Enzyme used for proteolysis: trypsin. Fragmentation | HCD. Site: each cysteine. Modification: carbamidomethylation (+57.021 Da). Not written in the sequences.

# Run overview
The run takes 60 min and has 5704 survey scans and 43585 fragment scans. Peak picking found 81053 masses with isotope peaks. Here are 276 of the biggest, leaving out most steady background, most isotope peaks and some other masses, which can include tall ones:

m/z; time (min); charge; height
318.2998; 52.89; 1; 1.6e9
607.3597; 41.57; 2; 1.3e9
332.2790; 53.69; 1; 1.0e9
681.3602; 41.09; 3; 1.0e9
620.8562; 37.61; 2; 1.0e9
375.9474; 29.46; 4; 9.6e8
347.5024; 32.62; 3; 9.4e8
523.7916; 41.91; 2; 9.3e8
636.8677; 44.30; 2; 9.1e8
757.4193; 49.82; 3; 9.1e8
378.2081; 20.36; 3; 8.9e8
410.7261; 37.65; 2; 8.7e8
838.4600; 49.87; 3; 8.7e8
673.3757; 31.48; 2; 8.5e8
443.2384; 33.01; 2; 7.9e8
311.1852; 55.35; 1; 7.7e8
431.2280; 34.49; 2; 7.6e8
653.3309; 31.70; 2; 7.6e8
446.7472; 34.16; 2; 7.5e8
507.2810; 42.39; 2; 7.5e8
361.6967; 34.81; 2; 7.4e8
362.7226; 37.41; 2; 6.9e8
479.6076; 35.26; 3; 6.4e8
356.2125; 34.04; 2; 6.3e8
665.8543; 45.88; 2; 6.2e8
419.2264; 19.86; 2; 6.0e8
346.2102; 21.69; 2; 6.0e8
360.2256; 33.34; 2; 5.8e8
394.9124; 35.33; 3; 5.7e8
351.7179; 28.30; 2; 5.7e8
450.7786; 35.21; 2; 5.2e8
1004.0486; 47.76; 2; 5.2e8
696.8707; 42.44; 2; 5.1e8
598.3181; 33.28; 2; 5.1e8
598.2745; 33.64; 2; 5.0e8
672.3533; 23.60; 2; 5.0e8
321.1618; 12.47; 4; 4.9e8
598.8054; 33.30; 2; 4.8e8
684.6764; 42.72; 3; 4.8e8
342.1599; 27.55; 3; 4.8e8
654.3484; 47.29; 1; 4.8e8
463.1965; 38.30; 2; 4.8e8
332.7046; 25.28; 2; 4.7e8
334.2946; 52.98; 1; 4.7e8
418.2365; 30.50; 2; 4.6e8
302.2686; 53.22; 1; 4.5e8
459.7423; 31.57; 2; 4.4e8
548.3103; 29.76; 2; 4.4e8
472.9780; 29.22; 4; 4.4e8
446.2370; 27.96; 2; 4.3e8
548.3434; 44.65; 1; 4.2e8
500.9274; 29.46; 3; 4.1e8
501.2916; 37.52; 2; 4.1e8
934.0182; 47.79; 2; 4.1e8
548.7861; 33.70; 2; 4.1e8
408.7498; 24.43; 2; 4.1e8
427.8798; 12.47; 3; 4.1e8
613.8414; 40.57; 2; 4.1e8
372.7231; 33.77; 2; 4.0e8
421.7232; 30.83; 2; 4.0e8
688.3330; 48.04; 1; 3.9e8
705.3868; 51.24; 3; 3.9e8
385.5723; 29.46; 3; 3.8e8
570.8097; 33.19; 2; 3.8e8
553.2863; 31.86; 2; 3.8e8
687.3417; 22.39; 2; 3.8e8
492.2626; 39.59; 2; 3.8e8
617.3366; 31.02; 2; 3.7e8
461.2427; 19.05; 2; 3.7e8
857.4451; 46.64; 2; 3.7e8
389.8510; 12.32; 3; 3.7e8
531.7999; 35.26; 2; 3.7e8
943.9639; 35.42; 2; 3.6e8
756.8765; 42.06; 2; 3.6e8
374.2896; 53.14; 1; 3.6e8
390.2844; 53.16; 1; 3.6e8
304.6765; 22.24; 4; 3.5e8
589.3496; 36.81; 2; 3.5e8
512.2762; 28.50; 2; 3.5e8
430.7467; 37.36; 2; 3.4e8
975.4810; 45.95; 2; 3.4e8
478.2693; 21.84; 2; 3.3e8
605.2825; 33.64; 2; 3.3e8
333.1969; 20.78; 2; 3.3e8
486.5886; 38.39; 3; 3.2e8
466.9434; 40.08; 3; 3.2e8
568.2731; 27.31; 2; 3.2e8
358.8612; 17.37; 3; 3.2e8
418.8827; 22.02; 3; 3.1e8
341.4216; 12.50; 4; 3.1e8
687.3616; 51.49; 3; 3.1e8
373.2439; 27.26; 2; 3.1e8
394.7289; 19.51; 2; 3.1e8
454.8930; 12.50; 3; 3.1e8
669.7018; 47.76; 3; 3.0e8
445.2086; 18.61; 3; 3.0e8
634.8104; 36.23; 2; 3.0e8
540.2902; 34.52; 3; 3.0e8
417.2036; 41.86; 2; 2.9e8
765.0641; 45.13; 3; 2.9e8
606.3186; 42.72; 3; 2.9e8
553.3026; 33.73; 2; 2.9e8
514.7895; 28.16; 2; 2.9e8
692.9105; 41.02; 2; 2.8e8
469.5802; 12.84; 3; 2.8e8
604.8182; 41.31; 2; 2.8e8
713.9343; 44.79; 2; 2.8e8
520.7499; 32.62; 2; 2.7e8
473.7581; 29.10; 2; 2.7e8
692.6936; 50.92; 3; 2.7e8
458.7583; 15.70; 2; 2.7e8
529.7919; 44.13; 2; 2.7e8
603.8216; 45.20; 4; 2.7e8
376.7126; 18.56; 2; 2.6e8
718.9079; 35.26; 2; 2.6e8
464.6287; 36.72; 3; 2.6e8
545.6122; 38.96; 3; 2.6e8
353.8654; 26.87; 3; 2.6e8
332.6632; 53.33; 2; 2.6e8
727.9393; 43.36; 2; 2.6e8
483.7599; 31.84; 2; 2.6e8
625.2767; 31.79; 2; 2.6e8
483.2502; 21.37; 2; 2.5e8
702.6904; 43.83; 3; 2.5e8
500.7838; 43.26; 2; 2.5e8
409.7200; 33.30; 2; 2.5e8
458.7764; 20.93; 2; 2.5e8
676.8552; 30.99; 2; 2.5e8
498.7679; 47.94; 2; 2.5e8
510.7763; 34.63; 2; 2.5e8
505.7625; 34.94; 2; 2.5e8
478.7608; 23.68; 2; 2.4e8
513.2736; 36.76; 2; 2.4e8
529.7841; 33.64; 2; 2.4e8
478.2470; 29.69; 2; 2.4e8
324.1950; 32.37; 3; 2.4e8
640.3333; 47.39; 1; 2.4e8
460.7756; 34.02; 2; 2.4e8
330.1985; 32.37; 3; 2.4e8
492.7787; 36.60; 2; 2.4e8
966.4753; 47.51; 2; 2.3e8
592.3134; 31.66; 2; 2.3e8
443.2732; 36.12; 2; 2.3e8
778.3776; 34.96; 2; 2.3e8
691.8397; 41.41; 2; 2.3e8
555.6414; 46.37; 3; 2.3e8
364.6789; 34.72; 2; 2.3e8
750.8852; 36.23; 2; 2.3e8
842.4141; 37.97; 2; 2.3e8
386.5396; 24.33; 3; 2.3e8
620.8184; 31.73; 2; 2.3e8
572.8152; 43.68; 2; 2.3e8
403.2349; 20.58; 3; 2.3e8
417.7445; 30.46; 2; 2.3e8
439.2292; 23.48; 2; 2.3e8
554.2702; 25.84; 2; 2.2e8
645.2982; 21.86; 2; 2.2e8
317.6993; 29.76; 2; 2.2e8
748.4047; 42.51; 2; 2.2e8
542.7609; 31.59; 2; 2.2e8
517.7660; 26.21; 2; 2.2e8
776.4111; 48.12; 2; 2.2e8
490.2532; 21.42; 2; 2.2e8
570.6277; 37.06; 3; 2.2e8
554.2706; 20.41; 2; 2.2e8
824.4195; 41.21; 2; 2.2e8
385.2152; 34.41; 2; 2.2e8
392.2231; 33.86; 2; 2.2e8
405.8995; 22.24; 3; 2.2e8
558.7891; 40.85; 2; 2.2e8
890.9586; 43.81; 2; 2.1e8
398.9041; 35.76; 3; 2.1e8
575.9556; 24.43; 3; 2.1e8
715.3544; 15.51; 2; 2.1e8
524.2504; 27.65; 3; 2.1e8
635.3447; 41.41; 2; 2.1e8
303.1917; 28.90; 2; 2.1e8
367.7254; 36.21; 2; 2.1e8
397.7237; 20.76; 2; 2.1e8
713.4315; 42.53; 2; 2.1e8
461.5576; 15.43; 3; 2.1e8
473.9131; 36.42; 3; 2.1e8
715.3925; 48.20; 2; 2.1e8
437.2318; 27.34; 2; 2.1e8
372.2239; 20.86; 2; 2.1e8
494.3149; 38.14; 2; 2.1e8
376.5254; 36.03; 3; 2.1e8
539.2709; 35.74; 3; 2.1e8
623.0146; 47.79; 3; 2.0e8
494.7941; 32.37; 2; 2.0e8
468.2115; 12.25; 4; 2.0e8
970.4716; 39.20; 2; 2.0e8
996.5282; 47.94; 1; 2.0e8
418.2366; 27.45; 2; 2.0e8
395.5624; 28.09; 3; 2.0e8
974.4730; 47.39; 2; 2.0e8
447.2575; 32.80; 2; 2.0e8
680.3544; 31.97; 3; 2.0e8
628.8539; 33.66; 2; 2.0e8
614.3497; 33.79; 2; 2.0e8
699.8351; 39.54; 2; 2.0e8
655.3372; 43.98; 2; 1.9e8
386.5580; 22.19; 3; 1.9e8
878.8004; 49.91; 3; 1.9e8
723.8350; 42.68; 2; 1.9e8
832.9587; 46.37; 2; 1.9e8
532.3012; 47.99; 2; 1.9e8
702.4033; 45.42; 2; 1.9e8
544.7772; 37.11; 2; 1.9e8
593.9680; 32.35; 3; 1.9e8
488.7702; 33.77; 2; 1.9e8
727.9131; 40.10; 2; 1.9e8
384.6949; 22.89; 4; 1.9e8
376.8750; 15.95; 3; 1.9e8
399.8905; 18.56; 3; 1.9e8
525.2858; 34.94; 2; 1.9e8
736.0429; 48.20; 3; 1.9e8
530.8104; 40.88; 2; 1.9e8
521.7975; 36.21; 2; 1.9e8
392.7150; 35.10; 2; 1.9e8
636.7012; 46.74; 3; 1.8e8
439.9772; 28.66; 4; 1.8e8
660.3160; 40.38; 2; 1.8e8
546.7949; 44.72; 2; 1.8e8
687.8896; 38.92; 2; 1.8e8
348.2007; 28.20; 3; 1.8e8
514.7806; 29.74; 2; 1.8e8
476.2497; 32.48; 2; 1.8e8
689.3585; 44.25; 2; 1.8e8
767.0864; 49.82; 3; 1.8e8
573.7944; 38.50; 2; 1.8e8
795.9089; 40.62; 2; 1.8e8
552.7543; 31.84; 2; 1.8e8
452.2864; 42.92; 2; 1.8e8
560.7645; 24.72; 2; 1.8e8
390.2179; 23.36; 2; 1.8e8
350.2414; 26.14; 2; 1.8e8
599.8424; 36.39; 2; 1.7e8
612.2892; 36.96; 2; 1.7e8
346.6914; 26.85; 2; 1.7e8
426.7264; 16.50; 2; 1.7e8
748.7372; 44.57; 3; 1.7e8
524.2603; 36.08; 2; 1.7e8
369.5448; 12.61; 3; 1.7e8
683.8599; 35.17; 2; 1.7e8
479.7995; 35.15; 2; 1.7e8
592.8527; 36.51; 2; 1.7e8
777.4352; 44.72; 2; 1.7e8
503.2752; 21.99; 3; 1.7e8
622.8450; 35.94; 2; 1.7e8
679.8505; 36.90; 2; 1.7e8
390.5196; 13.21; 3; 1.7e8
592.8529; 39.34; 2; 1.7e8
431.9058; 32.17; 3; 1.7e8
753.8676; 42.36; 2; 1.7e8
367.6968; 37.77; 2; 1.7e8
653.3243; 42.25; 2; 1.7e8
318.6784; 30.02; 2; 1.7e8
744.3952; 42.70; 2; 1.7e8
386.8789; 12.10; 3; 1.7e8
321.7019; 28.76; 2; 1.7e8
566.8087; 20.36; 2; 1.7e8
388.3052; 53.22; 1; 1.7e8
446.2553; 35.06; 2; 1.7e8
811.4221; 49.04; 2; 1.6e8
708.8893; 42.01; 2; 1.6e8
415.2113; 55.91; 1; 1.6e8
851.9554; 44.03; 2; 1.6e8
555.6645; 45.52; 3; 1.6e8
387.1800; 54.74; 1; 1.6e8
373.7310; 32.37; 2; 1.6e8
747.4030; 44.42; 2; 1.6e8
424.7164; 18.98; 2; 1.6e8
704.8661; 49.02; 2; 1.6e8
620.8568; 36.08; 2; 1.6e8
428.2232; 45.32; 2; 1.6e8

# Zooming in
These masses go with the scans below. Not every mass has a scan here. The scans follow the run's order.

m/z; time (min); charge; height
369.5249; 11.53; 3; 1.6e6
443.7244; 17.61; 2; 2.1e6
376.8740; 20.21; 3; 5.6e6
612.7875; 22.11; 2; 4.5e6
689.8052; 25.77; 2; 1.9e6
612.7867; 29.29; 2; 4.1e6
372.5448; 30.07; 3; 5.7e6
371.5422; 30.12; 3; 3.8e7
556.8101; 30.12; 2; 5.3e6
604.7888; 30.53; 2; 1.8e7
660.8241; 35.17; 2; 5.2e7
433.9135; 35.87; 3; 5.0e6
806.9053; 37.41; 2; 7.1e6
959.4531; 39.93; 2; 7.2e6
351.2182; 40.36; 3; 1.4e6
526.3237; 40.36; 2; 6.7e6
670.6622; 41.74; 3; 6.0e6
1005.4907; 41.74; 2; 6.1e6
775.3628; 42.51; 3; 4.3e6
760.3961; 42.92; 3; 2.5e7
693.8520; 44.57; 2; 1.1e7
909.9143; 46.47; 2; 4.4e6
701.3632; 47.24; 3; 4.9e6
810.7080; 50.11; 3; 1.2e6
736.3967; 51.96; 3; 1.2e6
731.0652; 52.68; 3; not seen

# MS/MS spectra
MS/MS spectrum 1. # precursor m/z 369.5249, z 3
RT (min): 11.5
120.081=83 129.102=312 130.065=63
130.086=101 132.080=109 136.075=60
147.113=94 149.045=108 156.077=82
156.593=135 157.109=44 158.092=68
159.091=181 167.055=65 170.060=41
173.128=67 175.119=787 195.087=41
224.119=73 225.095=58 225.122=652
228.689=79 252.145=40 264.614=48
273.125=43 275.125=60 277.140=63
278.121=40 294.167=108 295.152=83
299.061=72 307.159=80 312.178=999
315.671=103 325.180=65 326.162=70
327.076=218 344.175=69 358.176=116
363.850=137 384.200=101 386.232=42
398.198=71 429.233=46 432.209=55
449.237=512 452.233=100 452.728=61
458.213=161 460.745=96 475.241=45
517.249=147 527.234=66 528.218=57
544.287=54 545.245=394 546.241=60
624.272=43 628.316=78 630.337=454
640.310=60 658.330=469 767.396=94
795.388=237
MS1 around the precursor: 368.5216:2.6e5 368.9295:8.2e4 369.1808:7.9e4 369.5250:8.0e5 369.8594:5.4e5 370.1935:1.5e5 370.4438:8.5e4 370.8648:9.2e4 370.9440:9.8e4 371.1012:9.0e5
Likeliest peptide: WRDSLHHR 99%
Annotated peaks:
y1 +R 175.119
y2 +H 312.178
y2++ 156.593
y3 +H 449.237
y3++ 225.122
y5++ +SL 325.180
y7++ +RD 460.745
b3 +WRD 458.213
b4 +S 545.245
b4++ 273.125
b5 +L 658.330
b6 +H 795.388
b6++ 398.198
y1-H2O 157.109
y1-NH3 158.092
y2-H2O 294.167
y2-NH3 295.152
y3-NH3 432.209
y7-NH3++ 452.233
b2-NH3 326.162
b4-H2O 527.234
b4-NH3 528.218
b4-NH3++ 264.614
a4 517.249
a5 630.337
a6 767.396
p-NH3+++ 363.850
internal HH 275.125
internal SLHH 475.241
imm W 159.091

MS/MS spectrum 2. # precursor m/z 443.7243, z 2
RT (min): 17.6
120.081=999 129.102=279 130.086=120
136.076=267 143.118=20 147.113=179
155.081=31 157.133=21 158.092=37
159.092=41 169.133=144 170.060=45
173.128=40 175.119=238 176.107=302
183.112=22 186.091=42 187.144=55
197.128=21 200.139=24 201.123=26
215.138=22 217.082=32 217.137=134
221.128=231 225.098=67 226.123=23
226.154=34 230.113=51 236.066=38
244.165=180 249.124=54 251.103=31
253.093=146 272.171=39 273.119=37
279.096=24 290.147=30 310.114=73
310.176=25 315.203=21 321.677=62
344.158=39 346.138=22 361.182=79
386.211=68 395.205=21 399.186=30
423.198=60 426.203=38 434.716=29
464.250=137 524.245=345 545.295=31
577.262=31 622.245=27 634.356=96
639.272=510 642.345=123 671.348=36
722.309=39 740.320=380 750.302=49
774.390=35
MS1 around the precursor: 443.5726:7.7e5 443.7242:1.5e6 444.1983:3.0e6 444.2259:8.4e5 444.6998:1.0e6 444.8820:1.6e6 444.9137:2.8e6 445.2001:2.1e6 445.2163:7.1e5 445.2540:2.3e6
Likeliest peptide: DHGLPGYK 98%
Annotated peaks:
y1 +K 147.113
y2 +Y 310.176
y4 +PG 464.250
y6 +GL 634.356
y7++ +H 386.211
b2 +DH 253.093
b3 +G 310.114
b4 +L 423.198
y1-H2O 129.102
y1-NH3 130.086
a2 225.098
a4 395.205
p-H2O++ 434.716
imm Y 136.076

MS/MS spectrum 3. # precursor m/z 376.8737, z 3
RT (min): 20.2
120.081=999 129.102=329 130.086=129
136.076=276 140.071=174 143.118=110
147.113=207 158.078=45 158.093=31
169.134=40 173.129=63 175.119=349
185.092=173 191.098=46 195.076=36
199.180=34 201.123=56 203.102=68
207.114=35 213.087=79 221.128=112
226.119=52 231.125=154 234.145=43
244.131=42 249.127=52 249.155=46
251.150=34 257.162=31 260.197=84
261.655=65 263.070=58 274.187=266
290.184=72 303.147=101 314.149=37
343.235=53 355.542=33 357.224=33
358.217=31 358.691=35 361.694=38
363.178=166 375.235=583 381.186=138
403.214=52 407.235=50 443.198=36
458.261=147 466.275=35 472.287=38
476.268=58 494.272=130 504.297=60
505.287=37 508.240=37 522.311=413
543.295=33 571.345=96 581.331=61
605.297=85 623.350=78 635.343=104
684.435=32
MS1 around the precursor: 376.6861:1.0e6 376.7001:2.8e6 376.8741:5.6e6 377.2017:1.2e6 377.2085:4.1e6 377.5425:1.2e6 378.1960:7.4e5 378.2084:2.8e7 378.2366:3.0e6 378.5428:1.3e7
Likeliest peptide: DKHIIDM(ox)LK 99%
Annotated peaks:
y1 +K 147.113
y2 +L 260.197
y3 +M(ox) 407.235
y5 +ID 635.343
b2 +DK 244.131
b3 +H 381.186
b3++ 191.098
b4 +I 494.272
b6++ +ID 361.694
y1-H2O 129.102
y1-NH3 130.086
y3-CH4SO 343.235
y4-CH4SO 458.261
y5-CH4SO 571.345
b2-H2O 226.119
b3-H2O 363.178
a4 466.275
p-CH4SO+++ 355.542

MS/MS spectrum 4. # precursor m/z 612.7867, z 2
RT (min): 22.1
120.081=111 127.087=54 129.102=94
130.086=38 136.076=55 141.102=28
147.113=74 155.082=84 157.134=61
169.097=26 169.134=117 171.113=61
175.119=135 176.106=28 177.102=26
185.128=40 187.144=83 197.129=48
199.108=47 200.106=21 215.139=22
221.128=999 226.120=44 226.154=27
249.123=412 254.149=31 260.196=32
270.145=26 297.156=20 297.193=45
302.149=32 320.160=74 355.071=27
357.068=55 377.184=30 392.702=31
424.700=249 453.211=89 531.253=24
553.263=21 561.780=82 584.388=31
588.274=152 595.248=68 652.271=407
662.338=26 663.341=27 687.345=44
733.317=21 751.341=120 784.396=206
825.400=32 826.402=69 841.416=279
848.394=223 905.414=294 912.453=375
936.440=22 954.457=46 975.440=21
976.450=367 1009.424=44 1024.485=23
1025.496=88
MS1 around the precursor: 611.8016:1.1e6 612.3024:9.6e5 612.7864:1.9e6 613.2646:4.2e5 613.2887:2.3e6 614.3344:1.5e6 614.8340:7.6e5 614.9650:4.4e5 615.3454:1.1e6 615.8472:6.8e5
Likeliest peptide: TFAGPVGSM(ox)ADR 99%
Annotated peaks:
y1 +R 175.119
y5 595.248
y6 +G 652.271
y7 +V 751.341
y8 +P 848.394
y8++ 424.700
y9 +G 905.414
y9++ 453.211
y10 +A 976.450
b2 +TF 249.123
b3 +A 320.160
b4 +G 377.184
y5-CH4SO 531.253
y6-CH4SO 588.274
y7-CH4SO 687.345
y8-CH4SO 784.396
y8-CH4SO++ 392.702
y9-CH4SO 841.416
y10-CH4SO 912.453
y11-H2O++ 553.263
b3-H2O 302.149
a2 221.128
internal GP-CO 127.087
internal GP 155.082
internal PV-CO 169.134
internal PV 197.129
internal AGP 226.120
internal GPV 254.149
imm F 120.081

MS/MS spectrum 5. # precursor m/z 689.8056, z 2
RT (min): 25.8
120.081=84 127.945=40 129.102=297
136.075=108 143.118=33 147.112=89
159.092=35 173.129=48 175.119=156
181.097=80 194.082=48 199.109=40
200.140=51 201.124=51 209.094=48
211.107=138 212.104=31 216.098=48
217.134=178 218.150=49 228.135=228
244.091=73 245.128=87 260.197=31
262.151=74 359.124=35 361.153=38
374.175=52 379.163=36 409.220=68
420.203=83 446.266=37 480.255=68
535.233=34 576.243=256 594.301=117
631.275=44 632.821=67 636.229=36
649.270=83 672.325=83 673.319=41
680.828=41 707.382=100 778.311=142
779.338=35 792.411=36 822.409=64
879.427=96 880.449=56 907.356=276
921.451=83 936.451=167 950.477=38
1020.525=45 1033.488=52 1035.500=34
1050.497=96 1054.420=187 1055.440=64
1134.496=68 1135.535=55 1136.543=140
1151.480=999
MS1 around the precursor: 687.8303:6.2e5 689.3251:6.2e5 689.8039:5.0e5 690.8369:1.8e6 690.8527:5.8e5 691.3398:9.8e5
Likeliest peptide: VQPFEENDMNR 99%
Annotated peaks:
y1 +R 175.119
y3 +MN 420.203
y4 +D 535.233
y5 +N 649.270
y6 +E 778.311
y7 +E 907.356
y8 +F 1054.420
y9 +P 1151.480
y9++ 576.243
b2 +VQ 228.135
y10-H2O++ 631.275
b2-NH3 211.107
a2 200.140
internal EN-CO 216.098
internal PF-CO 217.134
internal EN 244.091
internal PF 245.128
imm F 120.081

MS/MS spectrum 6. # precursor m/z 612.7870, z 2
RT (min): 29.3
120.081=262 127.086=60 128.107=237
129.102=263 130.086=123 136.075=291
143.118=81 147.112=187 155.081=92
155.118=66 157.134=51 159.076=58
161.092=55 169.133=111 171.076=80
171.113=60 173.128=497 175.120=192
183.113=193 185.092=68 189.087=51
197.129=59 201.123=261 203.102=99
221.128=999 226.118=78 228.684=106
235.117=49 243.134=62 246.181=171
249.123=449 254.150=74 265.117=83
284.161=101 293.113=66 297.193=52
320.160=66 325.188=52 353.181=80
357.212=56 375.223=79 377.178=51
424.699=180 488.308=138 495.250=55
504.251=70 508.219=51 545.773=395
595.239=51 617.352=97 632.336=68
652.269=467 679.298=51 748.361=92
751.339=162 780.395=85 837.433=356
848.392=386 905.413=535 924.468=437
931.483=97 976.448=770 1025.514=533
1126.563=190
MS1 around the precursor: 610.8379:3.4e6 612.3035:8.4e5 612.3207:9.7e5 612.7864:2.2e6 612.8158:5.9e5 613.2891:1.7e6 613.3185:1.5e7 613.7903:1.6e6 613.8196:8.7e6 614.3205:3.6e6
Same precursor as scan 4, but 7 min later. The peaks in common include that scan's b4, y1, y6, y7, y8, y8++, y9 and y10.
Likeliest peptide: TFAGPVGSM(ox)ADR 99%
Annotated peaks:
y1 +R 175.120
y4 +M(ox)AD 508.219
y6 +GS 652.269
y7 +V 751.339
y8 +P 848.392
y8++ 424.699
y9 +G 905.413
y10 +A 976.448
b2 +TF 249.123
b3 +A 320.160
b4 +G 377.178
a2 221.128
internal GP-CO 127.086
internal GP 155.081
internal PV-CO 169.133
internal PV 197.129
internal AGP 226.118
internal GPV 254.150
internal AGPV 325.188
imm F 120.081

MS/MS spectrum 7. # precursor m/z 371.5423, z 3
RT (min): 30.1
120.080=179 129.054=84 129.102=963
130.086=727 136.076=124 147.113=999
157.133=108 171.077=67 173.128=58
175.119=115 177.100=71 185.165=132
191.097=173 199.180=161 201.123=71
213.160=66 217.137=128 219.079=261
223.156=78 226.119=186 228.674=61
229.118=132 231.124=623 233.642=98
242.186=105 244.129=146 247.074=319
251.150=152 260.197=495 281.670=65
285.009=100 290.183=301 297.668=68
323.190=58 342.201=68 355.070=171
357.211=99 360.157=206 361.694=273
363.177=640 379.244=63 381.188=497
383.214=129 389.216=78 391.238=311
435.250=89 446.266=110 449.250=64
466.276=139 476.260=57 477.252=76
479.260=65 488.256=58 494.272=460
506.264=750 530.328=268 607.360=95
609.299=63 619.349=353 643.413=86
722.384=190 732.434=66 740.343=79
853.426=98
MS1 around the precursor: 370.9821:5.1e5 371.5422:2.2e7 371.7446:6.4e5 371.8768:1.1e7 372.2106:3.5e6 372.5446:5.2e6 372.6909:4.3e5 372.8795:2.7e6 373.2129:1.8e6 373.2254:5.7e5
Against scan 3, the neutral mass is about 15.99 Da lighter. The peaks in common include that scan's b2, b3, b3++, b4, b6++, y1 and y2. Shifted by that mass: that scan's y3 to 391.238, y5 to 619.349.
Likeliest peptide: DKHIIDMLK 99%
Annotated peaks:
y1 +K 147.113
y2 +L 260.197
y3 +M 391.238
y4 +D 506.264
y5 +I 619.349
y6 +I 732.434
y7++ +H 435.250
b2 +DK 244.129
b3 +H 381.188
b3++ 191.097
b4 +I 494.272
b5 +I 607.360
b6 +D 722.384
b6++ 361.694
b7 +M 853.426
y1-H2O 129.102
y1-NH3 130.086
y2-H2O 242.186
y4-H2O 488.256
b2-H2O 226.119
b3-H2O 363.177
b4-H2O 476.260
a4 466.276
internal ID-CO 201.123
internal DM-CO 219.079
internal HI-CO 223.156
internal ID 229.118
internal DM 247.074
internal HI 251.150
internal IID 342.201
internal IDM 360.157
internal KHI 379.244
internal HIID 479.260

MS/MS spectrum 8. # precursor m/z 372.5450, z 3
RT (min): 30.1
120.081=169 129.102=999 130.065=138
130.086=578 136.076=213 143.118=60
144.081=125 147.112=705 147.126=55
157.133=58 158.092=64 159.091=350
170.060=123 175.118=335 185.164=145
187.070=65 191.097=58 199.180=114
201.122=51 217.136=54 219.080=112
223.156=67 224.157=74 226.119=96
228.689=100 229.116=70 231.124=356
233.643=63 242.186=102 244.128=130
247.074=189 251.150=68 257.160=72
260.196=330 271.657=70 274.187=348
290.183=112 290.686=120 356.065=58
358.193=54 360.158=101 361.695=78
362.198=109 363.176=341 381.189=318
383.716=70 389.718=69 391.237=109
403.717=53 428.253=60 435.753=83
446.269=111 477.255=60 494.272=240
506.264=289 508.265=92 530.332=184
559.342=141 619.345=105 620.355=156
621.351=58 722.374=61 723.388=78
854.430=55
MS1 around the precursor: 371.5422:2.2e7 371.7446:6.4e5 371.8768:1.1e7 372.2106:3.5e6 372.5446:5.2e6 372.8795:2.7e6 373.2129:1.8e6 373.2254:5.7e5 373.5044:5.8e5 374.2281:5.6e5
Likeliest peptide: DKHIIDMLK as its M+3 isotope 99%
Annotated peaks:
y1 +K 147.112
y2 +L 260.196
y3 +M 391.237
y4 +D 506.264
y5 +I 619.345
b2 +DK 244.128
b3 +H 381.189
b3++ 191.097
b4 +I 494.272
b6 +ID 722.374
b6++ 361.695
y1-H2O 129.102
y1-NH3 130.086
y2-H2O 242.186
b2-H2O 226.119
b3-H2O 363.176
internal IDM 360.158
b6++ 13C 362.198

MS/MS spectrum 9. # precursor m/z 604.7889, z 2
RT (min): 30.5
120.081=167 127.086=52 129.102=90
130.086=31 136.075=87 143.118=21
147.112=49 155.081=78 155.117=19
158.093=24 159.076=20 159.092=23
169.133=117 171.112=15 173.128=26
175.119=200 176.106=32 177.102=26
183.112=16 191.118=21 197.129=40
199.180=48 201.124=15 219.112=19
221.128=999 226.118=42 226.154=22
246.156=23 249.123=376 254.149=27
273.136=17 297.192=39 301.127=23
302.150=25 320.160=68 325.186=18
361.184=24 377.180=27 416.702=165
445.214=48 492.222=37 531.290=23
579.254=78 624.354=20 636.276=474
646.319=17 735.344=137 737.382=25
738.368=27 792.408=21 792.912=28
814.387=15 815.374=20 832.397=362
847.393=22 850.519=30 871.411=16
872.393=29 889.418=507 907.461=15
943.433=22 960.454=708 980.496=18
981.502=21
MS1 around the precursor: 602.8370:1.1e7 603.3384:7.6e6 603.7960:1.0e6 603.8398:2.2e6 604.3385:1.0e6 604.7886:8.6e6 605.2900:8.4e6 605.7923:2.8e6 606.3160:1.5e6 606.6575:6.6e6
Compared with scan 4, this peptide measures about 16.00 Da lighter. Shared peaks include scan 4's b2, b3, b4 and y1. Moved by the same mass, divided by the ion's charge: scan 4's y5 to 579.254, y6 to 636.276, y7 to 735.344, y8 to 832.397, y8++ to 416.702.
Likeliest peptide: TFAGPVGSMADR 99%
Annotated peaks:
y1 +R 175.119
y3 +AD 361.184
y4 +M 492.222
y5 +S 579.254
y6 +G 636.276
y7 +V 735.344
y8 +P 832.397
y8++ 416.702
y9 +G 889.418
y9++ 445.214
y10 +A 960.454
b2 +TF 249.123
b3 +A 320.160
b4 +G 377.180
y1-NH3 158.093
y8-H2O 814.387
y8-NH3 815.374
y9-H2O 871.411
y9-NH3 872.393
y10-NH3 943.433
b3-H2O 302.150
a2 221.128
internal GP-CO 127.086
internal GP 155.081
internal PV-CO 169.133
internal FA-CO 191.118
internal PV 197.129
internal FA 219.112
internal AGP 226.118
internal GPV 254.149
internal AGPV 325.186
imm F 120.081

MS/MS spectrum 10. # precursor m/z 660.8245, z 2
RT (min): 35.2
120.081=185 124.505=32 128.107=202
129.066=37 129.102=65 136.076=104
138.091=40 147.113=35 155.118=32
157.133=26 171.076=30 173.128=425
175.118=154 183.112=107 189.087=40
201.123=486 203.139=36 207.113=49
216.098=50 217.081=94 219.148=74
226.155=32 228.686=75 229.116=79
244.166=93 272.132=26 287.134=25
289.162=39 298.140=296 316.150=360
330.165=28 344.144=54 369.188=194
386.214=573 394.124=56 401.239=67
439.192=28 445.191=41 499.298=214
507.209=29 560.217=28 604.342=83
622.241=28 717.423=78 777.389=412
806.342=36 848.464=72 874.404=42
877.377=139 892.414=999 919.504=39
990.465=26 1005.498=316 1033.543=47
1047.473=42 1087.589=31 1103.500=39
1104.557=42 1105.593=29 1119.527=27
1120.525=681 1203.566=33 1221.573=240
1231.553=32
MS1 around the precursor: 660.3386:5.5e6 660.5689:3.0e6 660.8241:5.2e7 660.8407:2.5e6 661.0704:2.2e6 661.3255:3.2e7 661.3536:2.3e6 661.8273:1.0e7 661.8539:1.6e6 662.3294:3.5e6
Likeliest peptide: VTDIDDYLPNR 99%
Annotated peaks:
y1 +R 175.118
y2 +N 289.162
y3 +P 386.214
y4 +L 499.298
y6 +DY 777.389
y7 +D 892.414
y8 +I 1005.498
y9 +D 1120.525
y10 +T 1221.573
b2 +VT 201.123
b3 +D 316.150
y2-NH3 272.132
y3-NH3 369.188
y7-H2O 874.404
y9-NH3 1103.500
y10-H2O 1203.566
b2-H2O 183.112
b3-H2O 298.140
a2 173.128
internal TD-CO 189.087
internal TD 217.081
internal DI 229.116
internal TDI 330.165
internal DID 344.144
internal DDY 394.124
internal TDID 445.191
internal IDDY 507.209
imm Y 136.076

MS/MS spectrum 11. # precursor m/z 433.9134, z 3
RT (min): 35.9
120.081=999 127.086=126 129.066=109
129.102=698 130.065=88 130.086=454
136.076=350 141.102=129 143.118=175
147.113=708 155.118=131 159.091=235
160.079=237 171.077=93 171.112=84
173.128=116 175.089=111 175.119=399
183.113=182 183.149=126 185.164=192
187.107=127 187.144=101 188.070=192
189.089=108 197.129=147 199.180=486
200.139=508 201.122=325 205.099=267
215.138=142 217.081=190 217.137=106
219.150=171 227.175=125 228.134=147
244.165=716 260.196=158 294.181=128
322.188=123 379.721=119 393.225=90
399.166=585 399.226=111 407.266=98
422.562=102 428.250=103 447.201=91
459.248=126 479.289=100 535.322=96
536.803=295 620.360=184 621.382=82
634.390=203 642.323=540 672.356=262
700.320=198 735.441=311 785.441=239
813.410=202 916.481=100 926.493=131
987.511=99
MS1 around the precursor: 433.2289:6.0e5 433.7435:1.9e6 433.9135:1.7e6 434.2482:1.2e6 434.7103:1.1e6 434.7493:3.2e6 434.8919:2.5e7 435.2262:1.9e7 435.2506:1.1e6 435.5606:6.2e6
Likeliest peptide: NIDELRADILK 99%
Annotated peaks:
y1 +K 147.113
y2 +L 260.196
y3++ +I 187.144
y8++ 479.289
y9++ +D 536.803
b2 +NI 228.134
y1-H2O 129.102
y1-NH3 130.086
a2 200.139

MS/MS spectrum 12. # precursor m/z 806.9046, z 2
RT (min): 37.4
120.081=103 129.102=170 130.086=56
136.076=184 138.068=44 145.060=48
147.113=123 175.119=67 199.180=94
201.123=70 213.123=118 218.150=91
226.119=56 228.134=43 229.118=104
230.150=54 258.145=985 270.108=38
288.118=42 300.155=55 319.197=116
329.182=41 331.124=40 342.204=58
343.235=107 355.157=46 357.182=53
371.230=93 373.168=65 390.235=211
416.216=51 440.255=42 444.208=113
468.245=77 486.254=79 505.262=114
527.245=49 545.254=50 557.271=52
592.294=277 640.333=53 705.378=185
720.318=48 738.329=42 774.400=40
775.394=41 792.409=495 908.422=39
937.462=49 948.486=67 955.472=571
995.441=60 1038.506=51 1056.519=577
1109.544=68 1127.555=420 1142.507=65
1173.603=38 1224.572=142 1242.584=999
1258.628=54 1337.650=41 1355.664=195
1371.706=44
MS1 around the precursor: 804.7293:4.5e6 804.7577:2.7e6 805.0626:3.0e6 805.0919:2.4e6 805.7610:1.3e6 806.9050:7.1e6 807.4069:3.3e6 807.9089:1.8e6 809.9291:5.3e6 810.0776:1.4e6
Likeliest peptide: SGLIDATYSLSDATAK 99%
Annotated peaks:
y1 +K 147.113
y2 +A 218.150
y3 +T 319.197
y4 +A 390.235
y5 +D 505.262
y6 +S 592.294
y7 +L 705.378
y8 +S 792.409
y9 +Y 955.472
y10 +T 1056.519
y11 +A 1127.555
y12 +D 1242.584
y13 +I 1355.664
b2 +SG 145.060
b3 +L 258.145
b4 +I 371.230
b5 +D 486.254
y1-H2O 129.102
y1-NH3 130.086
y2-NH3 201.123
y8-H2O 774.400
y9-H2O 937.462
y10-H2O 1038.506
y11-H2O 1109.544
y12-H2O 1224.572
y13-H2O 1337.650
b5-H2O 468.245
b7-H2O 640.333
a3 230.150
a4 343.235
internal ID 229.118
internal DAT-H2O 270.108
internal DAT 288.118
internal IDA 300.155
internal LID 342.204
imm Y 136.076

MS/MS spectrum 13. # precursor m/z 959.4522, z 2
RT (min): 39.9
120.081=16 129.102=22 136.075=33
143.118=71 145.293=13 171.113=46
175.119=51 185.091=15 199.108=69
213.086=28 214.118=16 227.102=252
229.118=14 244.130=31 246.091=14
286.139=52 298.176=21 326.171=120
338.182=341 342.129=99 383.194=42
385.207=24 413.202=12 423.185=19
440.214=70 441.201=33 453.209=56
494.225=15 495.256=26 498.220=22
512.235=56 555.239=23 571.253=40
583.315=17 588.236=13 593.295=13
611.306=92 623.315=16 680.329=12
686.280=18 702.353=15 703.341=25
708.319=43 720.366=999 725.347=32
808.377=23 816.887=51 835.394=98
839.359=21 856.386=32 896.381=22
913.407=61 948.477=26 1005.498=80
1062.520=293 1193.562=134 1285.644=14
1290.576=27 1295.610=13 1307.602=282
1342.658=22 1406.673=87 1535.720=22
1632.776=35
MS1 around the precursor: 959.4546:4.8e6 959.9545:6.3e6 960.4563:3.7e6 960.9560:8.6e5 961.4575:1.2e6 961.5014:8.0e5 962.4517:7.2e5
Likeliest peptide: GLDPEVNMGGIDPGIDYR 99%
Annotated peaks:
y1 +R 175.119
y2 +Y 338.182
y3 +D 453.209
y5 +GI 623.315
y6 +P 720.366
y7 +D 835.394
y8 +I 948.477
y9 +G 1005.498
y10 +G 1062.520
y11 +M 1193.562
y12 +N 1307.602
y13 +V 1406.673
y14 +E 1535.720
y15 +P 1632.776
y15++ 816.887
b2 +GL 171.113
b3 +D 286.139
b4 +P 383.194
b5 +E 512.235
b6 +V 611.306
b7 +N 725.347
b8 +M 856.386
b9 +G 913.407
y6-H2O 702.353
y6-NH3 703.341
y12-NH3 1290.576
y15-NH3++ 808.377
b5-H2O 494.225
b6-H2O 593.295
b7-NH3 708.319
b8-NH3 839.359
b9-NH3 896.381
a2 143.118
internal DP-CO 185.091
internal PE-CO 199.108
internal DP 213.086
internal VN 214.118
internal PE 227.102
internal LD 229.118
internal NM 246.091
internal LDP 326.171
internal DPE 342.129
internal PEVN 440.214
internal DPEV 441.201
internal PEVNM 571.253
imm Y 136.075

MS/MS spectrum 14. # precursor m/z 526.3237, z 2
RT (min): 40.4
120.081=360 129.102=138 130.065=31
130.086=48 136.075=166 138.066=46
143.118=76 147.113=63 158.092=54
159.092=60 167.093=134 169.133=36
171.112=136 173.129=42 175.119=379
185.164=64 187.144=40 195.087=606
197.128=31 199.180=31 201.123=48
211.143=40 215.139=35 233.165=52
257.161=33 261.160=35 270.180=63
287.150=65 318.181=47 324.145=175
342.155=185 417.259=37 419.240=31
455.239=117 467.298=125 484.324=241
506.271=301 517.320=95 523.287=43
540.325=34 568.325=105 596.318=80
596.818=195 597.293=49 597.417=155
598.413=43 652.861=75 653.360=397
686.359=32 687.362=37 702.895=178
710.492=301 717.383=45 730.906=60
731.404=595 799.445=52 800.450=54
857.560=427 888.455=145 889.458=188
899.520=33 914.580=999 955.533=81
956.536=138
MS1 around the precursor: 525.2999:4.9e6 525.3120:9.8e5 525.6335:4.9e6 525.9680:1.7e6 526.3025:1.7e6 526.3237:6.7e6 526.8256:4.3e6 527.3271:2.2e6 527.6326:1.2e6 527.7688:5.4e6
Likeliest peptide: HGFLLPLVR 99%
Annotated peaks:
y1 +R 175.119
y4 +PLV 484.324
y6 +LL 710.492
y7 +F 857.560
y8 +G 914.580
b2 +HG 195.087
b3 +F 342.155
b4 +L 455.239
b5 +L 568.325
y1-NH3 158.092
y2-NH3 257.161
y4-NH3 467.298
b3-H2O 324.145
a2 167.093
a5 540.325
p-H2O++ 517.320
internal LP 211.143
internal FL-CO 233.165
internal FL 261.160
internal GFL 318.181
imm F 120.081

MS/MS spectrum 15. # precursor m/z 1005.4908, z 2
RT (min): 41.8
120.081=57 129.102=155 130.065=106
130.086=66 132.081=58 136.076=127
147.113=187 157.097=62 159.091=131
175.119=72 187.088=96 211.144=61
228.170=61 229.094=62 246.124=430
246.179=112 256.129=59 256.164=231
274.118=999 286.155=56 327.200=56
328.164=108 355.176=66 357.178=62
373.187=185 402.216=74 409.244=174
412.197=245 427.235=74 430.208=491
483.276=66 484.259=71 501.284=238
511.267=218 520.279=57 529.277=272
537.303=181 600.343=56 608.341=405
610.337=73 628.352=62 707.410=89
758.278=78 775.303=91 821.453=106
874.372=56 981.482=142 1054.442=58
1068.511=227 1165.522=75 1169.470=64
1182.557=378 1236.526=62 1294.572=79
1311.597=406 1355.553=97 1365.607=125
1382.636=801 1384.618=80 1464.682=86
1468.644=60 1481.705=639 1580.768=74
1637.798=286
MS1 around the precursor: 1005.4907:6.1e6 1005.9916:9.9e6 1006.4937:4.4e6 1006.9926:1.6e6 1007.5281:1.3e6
Likeliest peptide: SWVGVVAENSCNVAQYVK 99%
Annotated peaks:
y1 +K 147.113
y2 +V 246.179
y3 +Y 409.244
y4 +Q 537.303
y5 +A 608.341
y6 +V 707.410
y7 +N 821.453
y8 +C 981.482
y9 +S 1068.511
y10 +N 1182.557
y11 +E 1311.597
y12 +A 1382.636
y13 +V 1481.705
y14 +V 1580.768
y15 +G 1637.798
b2 +SW 274.118
b3 +V 373.187
b4 +G 430.208
b5 +V 529.277
y1-H2O 129.102
y1-NH3 130.086
y2-H2O 228.170
y4-NH3 520.279
y10-NH3 1165.522
y11-NH3 1294.572
y12-NH3 1365.607
y13-NH3 1464.682
b3-H2O 355.176
b4-H2O 412.197
b5-H2O 511.267
b6-H2O 610.337
a2 246.124
a4 402.216
a5 501.284
internal VG 157.097
internal VGV 256.164
internal WV 286.155
internal GVVA 327.200
imm Y 136.076
imm W 159.091

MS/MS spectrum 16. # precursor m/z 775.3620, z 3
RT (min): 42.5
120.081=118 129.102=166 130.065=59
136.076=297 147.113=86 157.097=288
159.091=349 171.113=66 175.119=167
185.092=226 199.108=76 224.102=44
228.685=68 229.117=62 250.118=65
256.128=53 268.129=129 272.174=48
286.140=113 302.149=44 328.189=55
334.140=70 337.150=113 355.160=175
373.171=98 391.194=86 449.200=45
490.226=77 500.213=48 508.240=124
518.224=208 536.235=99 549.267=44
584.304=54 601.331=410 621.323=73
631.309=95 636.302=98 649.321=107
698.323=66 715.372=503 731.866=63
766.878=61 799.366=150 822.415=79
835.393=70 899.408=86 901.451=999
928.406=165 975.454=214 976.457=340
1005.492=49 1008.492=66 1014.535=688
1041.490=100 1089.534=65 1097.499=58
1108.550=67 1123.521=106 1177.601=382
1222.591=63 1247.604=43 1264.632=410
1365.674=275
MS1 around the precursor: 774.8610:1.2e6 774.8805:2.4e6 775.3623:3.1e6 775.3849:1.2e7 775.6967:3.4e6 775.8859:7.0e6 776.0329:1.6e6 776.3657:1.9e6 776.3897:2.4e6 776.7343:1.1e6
Likeliest peptide: LKEYSDYPTWLEYSAEMAK 98%
Annotated peaks:
y1 +K 147.113
y5 549.267
y6 +S 636.302
y7 +Y 799.366
y8 +E 928.406
y9 +L 1041.490
b5 621.323
b7 +DY 899.408
y1-H2O 129.102
b8-NH3++ 490.226
imm Y 136.076
imm W 159.091
Probably co-isolated: SPTSYLWNPLSER, charge 2, m/z 775.39; its peaks: y1 175.119, b2 185.092, b3 286.140, b4 373.171, y3 391.194, b5 536.235, y5 601.331, b6 649.321, y6 715.372, b7 835.393, y7 901.451, y8 1014.535, y9 1177.601, y10 1264.632, y11 1365.674

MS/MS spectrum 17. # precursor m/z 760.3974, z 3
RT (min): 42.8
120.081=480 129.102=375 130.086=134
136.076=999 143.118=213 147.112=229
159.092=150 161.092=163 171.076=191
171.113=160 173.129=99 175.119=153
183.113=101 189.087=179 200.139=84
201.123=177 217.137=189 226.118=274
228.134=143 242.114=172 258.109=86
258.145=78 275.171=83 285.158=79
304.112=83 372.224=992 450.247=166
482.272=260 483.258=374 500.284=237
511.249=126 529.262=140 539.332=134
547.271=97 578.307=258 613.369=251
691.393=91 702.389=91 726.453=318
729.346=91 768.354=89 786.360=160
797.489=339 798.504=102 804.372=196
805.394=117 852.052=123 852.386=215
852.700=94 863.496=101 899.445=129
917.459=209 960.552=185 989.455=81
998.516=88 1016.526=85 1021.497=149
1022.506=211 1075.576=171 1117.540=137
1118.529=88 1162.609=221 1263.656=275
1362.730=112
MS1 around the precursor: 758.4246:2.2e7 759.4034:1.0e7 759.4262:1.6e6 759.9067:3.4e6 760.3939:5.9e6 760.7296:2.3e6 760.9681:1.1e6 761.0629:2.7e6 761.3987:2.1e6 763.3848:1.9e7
Likeliest peptide: no confident match

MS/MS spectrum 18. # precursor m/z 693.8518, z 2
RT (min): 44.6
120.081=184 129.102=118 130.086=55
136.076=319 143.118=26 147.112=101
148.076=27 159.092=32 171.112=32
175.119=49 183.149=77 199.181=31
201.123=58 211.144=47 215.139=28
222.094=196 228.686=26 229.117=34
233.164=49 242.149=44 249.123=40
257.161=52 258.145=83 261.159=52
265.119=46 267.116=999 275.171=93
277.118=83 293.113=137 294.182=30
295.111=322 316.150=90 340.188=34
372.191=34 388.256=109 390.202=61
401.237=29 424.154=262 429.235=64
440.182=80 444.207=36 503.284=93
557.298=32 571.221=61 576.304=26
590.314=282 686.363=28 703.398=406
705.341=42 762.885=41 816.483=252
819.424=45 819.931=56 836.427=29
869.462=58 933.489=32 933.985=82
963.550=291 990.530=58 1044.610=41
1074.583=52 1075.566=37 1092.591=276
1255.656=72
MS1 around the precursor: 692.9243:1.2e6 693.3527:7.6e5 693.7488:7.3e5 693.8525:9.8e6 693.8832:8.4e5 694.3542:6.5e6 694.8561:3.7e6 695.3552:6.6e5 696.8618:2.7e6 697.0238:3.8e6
Likeliest peptide: no confident match

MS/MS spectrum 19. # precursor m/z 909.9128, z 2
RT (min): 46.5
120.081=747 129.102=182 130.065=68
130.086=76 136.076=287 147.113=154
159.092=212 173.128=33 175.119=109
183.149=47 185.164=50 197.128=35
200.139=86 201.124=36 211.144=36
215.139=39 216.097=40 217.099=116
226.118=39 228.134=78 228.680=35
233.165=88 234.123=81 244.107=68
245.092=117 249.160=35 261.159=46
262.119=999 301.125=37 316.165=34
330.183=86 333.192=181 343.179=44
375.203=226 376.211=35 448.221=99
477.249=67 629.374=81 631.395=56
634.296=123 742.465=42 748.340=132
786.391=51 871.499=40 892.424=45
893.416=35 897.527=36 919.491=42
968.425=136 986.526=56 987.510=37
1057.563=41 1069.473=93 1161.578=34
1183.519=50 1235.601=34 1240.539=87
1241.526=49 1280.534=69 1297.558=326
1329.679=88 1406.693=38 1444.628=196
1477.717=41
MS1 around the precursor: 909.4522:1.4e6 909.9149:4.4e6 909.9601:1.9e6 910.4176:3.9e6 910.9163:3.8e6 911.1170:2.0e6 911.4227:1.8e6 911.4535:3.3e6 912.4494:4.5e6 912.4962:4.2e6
Likeliest peptide: FNLFGGNTGYNWDWK 99%
Annotated peaks:
y1 +K 147.113
y2 +W 333.192
y3 +D 448.221
y4 +W 634.296
y5 +N 748.340
y7 +GY 968.425
y8 +T 1069.473
y9 +N 1183.519
y10 +G 1240.539
y11 +G 1297.558
y12 +F 1444.628
b2 +FN 262.119
b3 +L 375.203
y1-H2O 129.102
y1-NH3 130.086
y2-NH3 316.165
y11-NH3 1280.534
b2-H2O 244.107
b2-NH3 245.092
a2 234.123
internal NL-CO 200.139
internal NT 216.097
internal NL 228.134
internal LF-CO 233.165
internal LF 261.159
imm F 120.081
imm Y 136.076
imm W 159.092

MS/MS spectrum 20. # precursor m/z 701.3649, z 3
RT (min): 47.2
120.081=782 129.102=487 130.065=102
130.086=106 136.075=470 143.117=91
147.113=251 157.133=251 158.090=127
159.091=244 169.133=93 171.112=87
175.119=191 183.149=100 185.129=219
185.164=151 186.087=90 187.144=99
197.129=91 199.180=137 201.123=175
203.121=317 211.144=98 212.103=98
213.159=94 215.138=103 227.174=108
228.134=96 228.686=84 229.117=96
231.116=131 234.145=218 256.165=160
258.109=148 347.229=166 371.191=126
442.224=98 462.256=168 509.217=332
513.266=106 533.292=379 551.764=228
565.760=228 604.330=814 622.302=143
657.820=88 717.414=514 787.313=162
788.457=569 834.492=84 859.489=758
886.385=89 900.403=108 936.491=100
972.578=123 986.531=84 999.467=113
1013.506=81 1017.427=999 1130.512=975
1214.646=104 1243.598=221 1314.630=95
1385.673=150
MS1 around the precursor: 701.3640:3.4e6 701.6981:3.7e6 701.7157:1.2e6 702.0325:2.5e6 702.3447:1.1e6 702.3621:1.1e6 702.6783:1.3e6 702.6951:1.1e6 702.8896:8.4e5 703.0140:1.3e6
Likeliest peptide: MVQEREEDLLAAIAADLSK 99%
Annotated peaks:
y1 +K 147.113
y2 +S 234.145
y3 +L 347.229
y4 +D 462.256
y5 +A 533.292
y6 +A 604.330
y7 +I 717.414
y8 +A 788.457
y9 +A 859.489
y10 +L 972.578
y17++ 936.491
b2 +MV 231.116
b8 1017.427
b8++ 509.217
b9 +L 1130.512
b9++ 565.760
b10 +L 1243.598
b10++ 622.302
b11 +A 1314.630
b11++ 657.820
b12 +A 1385.673
y1-H2O 129.102
y1-NH3 130.086
a2 203.121
internal LA-CO 157.133
internal LA 185.129
internal LL-CO 199.180
internal LS 201.123
internal LL 227.174
internal VQ 228.134
internal DL 229.117
internal LAA 256.165
internal QE 258.109
internal IAAD 371.191

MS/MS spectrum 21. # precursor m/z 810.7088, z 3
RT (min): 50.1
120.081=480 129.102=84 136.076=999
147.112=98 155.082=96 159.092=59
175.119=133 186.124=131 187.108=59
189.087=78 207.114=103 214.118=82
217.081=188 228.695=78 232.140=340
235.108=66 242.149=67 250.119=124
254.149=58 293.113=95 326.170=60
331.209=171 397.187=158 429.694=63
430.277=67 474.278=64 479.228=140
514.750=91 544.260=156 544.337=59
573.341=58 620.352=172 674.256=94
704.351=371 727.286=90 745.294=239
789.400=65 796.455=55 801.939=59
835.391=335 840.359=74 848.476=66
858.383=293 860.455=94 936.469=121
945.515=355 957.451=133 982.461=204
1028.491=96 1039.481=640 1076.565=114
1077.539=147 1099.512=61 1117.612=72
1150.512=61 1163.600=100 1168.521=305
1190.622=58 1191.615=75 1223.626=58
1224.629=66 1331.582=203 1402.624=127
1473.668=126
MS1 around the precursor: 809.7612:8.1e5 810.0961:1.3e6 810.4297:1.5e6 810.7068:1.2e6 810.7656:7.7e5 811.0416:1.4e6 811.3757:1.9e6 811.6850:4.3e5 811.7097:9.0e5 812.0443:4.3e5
Likeliest peptide: TDADAEAALVAAYEGFMCNVVGR 99%
Annotated peaks:
y1 +R 175.119
y2 +G 232.140
y3 +V 331.209
y4 +V 430.277
y6 +CN 704.351
y7 +M 835.391
y8 +F 982.461
y9 +G 1039.481
y10 +E 1168.521
y11 +Y 1331.582
y12 +A 1402.624
y13 +A 1473.668
b2 +TD 217.081
b7 674.256
b8 +A 745.294
b9 +L 858.383
b10 +V 957.451
b11 +A 1028.491
y10-H2O 1150.512
b8-H2O 727.286
a2 189.087
internal NV-CO 186.124
internal AY-CO 207.114
internal NV 214.118
internal AY 235.108
internal VAA 242.149
internal YE 293.113
imm F 120.081
imm Y 136.076

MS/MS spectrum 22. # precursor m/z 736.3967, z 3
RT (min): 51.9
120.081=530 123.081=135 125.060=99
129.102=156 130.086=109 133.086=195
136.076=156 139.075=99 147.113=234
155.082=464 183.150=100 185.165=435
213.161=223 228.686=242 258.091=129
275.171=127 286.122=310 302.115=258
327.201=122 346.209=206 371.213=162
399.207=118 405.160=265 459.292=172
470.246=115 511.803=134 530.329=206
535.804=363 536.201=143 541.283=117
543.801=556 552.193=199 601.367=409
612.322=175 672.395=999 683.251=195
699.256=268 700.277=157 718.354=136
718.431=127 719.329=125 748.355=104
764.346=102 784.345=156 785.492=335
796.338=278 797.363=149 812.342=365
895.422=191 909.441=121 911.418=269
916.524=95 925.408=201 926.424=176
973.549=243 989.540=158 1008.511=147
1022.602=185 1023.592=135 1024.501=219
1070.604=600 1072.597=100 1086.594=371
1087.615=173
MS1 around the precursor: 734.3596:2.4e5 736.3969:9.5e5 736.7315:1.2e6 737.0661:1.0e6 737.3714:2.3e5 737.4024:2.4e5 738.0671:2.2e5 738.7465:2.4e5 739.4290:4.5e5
Likeliest peptide: VLPCFM(ox)FLIPGMIAAALAQK 95%
Annotated peaks:
y1 +K 147.113
y2 +Q 275.171
y3 +A 346.209
y4 +L 459.292
y5 +A 530.329
y6 +A 601.367
y8 +IA 785.492
y9 +M 916.524
y10 +G 973.549
y11 +P 1070.604
y11++ 535.804
b2 +VL 213.161
b4 +PC 470.246
b6 +FM(ox) 764.346
b7 +F 911.418
b8 +L 1024.501
y1-H2O 129.102
y1-NH3 130.086
a2 185.165
internal PG 155.082
internal PC 258.091
internal PGM 286.122
internal IAAA 327.201
internal IPGM 399.207
internal PCF 405.160
internal PGMIAA 541.283
internal PCFM(ox) 552.193
internal PCFM(ox)FL 812.342
imm F 120.081

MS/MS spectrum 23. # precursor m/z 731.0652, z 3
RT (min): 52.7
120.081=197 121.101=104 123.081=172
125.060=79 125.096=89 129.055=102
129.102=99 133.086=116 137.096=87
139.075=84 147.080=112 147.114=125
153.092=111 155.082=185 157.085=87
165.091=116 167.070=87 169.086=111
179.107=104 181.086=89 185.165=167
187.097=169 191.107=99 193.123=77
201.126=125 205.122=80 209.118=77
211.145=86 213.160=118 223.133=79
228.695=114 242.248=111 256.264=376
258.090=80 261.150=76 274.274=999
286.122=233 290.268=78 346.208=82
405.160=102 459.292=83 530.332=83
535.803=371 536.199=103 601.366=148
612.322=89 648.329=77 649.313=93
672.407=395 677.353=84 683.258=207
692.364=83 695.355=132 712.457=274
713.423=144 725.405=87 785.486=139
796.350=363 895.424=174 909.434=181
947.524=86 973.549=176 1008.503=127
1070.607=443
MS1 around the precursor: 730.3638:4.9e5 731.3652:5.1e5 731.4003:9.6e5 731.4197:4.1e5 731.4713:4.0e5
Against scan 22, this peptide measures about 15.99 Da lighter. Shared peaks include scan 22's y3, y4, y5, y6, y8, y10, y11 and y11++. Moved by the same mass: that scan's b7 to 895.424, b8 to 1008.503.
Likeliest peptide: VLPCFMFLIPGMIAAALAQK 99%
Annotated peaks:
y1 +K 147.114
y3 +AQ 346.208
y4 +L 459.292
y5 +A 530.332
y6 +A 601.366
y7 +A 672.407
y8 +I 785.486
y10 +GM 973.549
y11 +P 1070.607
y11++ 535.803
b2 +VL 213.160
b7 895.424
b8 +L 1008.503
y1-H2O 129.102
a2 185.165
internal PGM 286.122
internal PCF 405.160
internal PCFM 536.199
internal PCFMFL 796.350
imm F 120.081

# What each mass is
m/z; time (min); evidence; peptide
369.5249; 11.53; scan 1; WRDSLHHR
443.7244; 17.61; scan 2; DHGLPGYK
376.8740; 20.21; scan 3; DKHIIDM(ox)LK
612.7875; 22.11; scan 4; TFAGPVGSM(ox)ADR
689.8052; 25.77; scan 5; VQPFEENDMNR
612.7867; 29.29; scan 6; TFAGPVGSM(ox)ADR
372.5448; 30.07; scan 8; DKHIIDMLK as its M+3 isotope
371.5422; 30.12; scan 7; DKHIIDMLK
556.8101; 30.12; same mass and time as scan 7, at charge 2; DKHIIDMLK
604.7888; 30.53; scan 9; TFAGPVGSMADR
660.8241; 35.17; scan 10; VTDIDDYLPNR
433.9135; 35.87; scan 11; NIDELRADILK
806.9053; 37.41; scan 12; SGLIDATYSLSDATAK
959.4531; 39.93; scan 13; GLDPEVNMGGIDPGIDYR
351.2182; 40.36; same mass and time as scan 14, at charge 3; HGFLLPLVR
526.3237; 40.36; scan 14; HGFLLPLVR
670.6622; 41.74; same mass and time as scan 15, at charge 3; SWVGVVAENSCNVAQYVK
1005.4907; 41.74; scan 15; SWVGVVAENSCNVAQYVK
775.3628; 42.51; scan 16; LKEYSDYPTWLEYSAEMAK
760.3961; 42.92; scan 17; unassigned
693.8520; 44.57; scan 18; unassigned
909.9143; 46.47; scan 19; FNLFGGNTGYNWDWK
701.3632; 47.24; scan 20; MVQEREEDLLAAIAADLSK
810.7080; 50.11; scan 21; TDADAEAALVAAYEGFMCNVVGR
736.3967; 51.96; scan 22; VLPCFM(ox)FLIPGMIAAALAQK
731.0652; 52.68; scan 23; VLPCFMFLIPGMIAAALAQK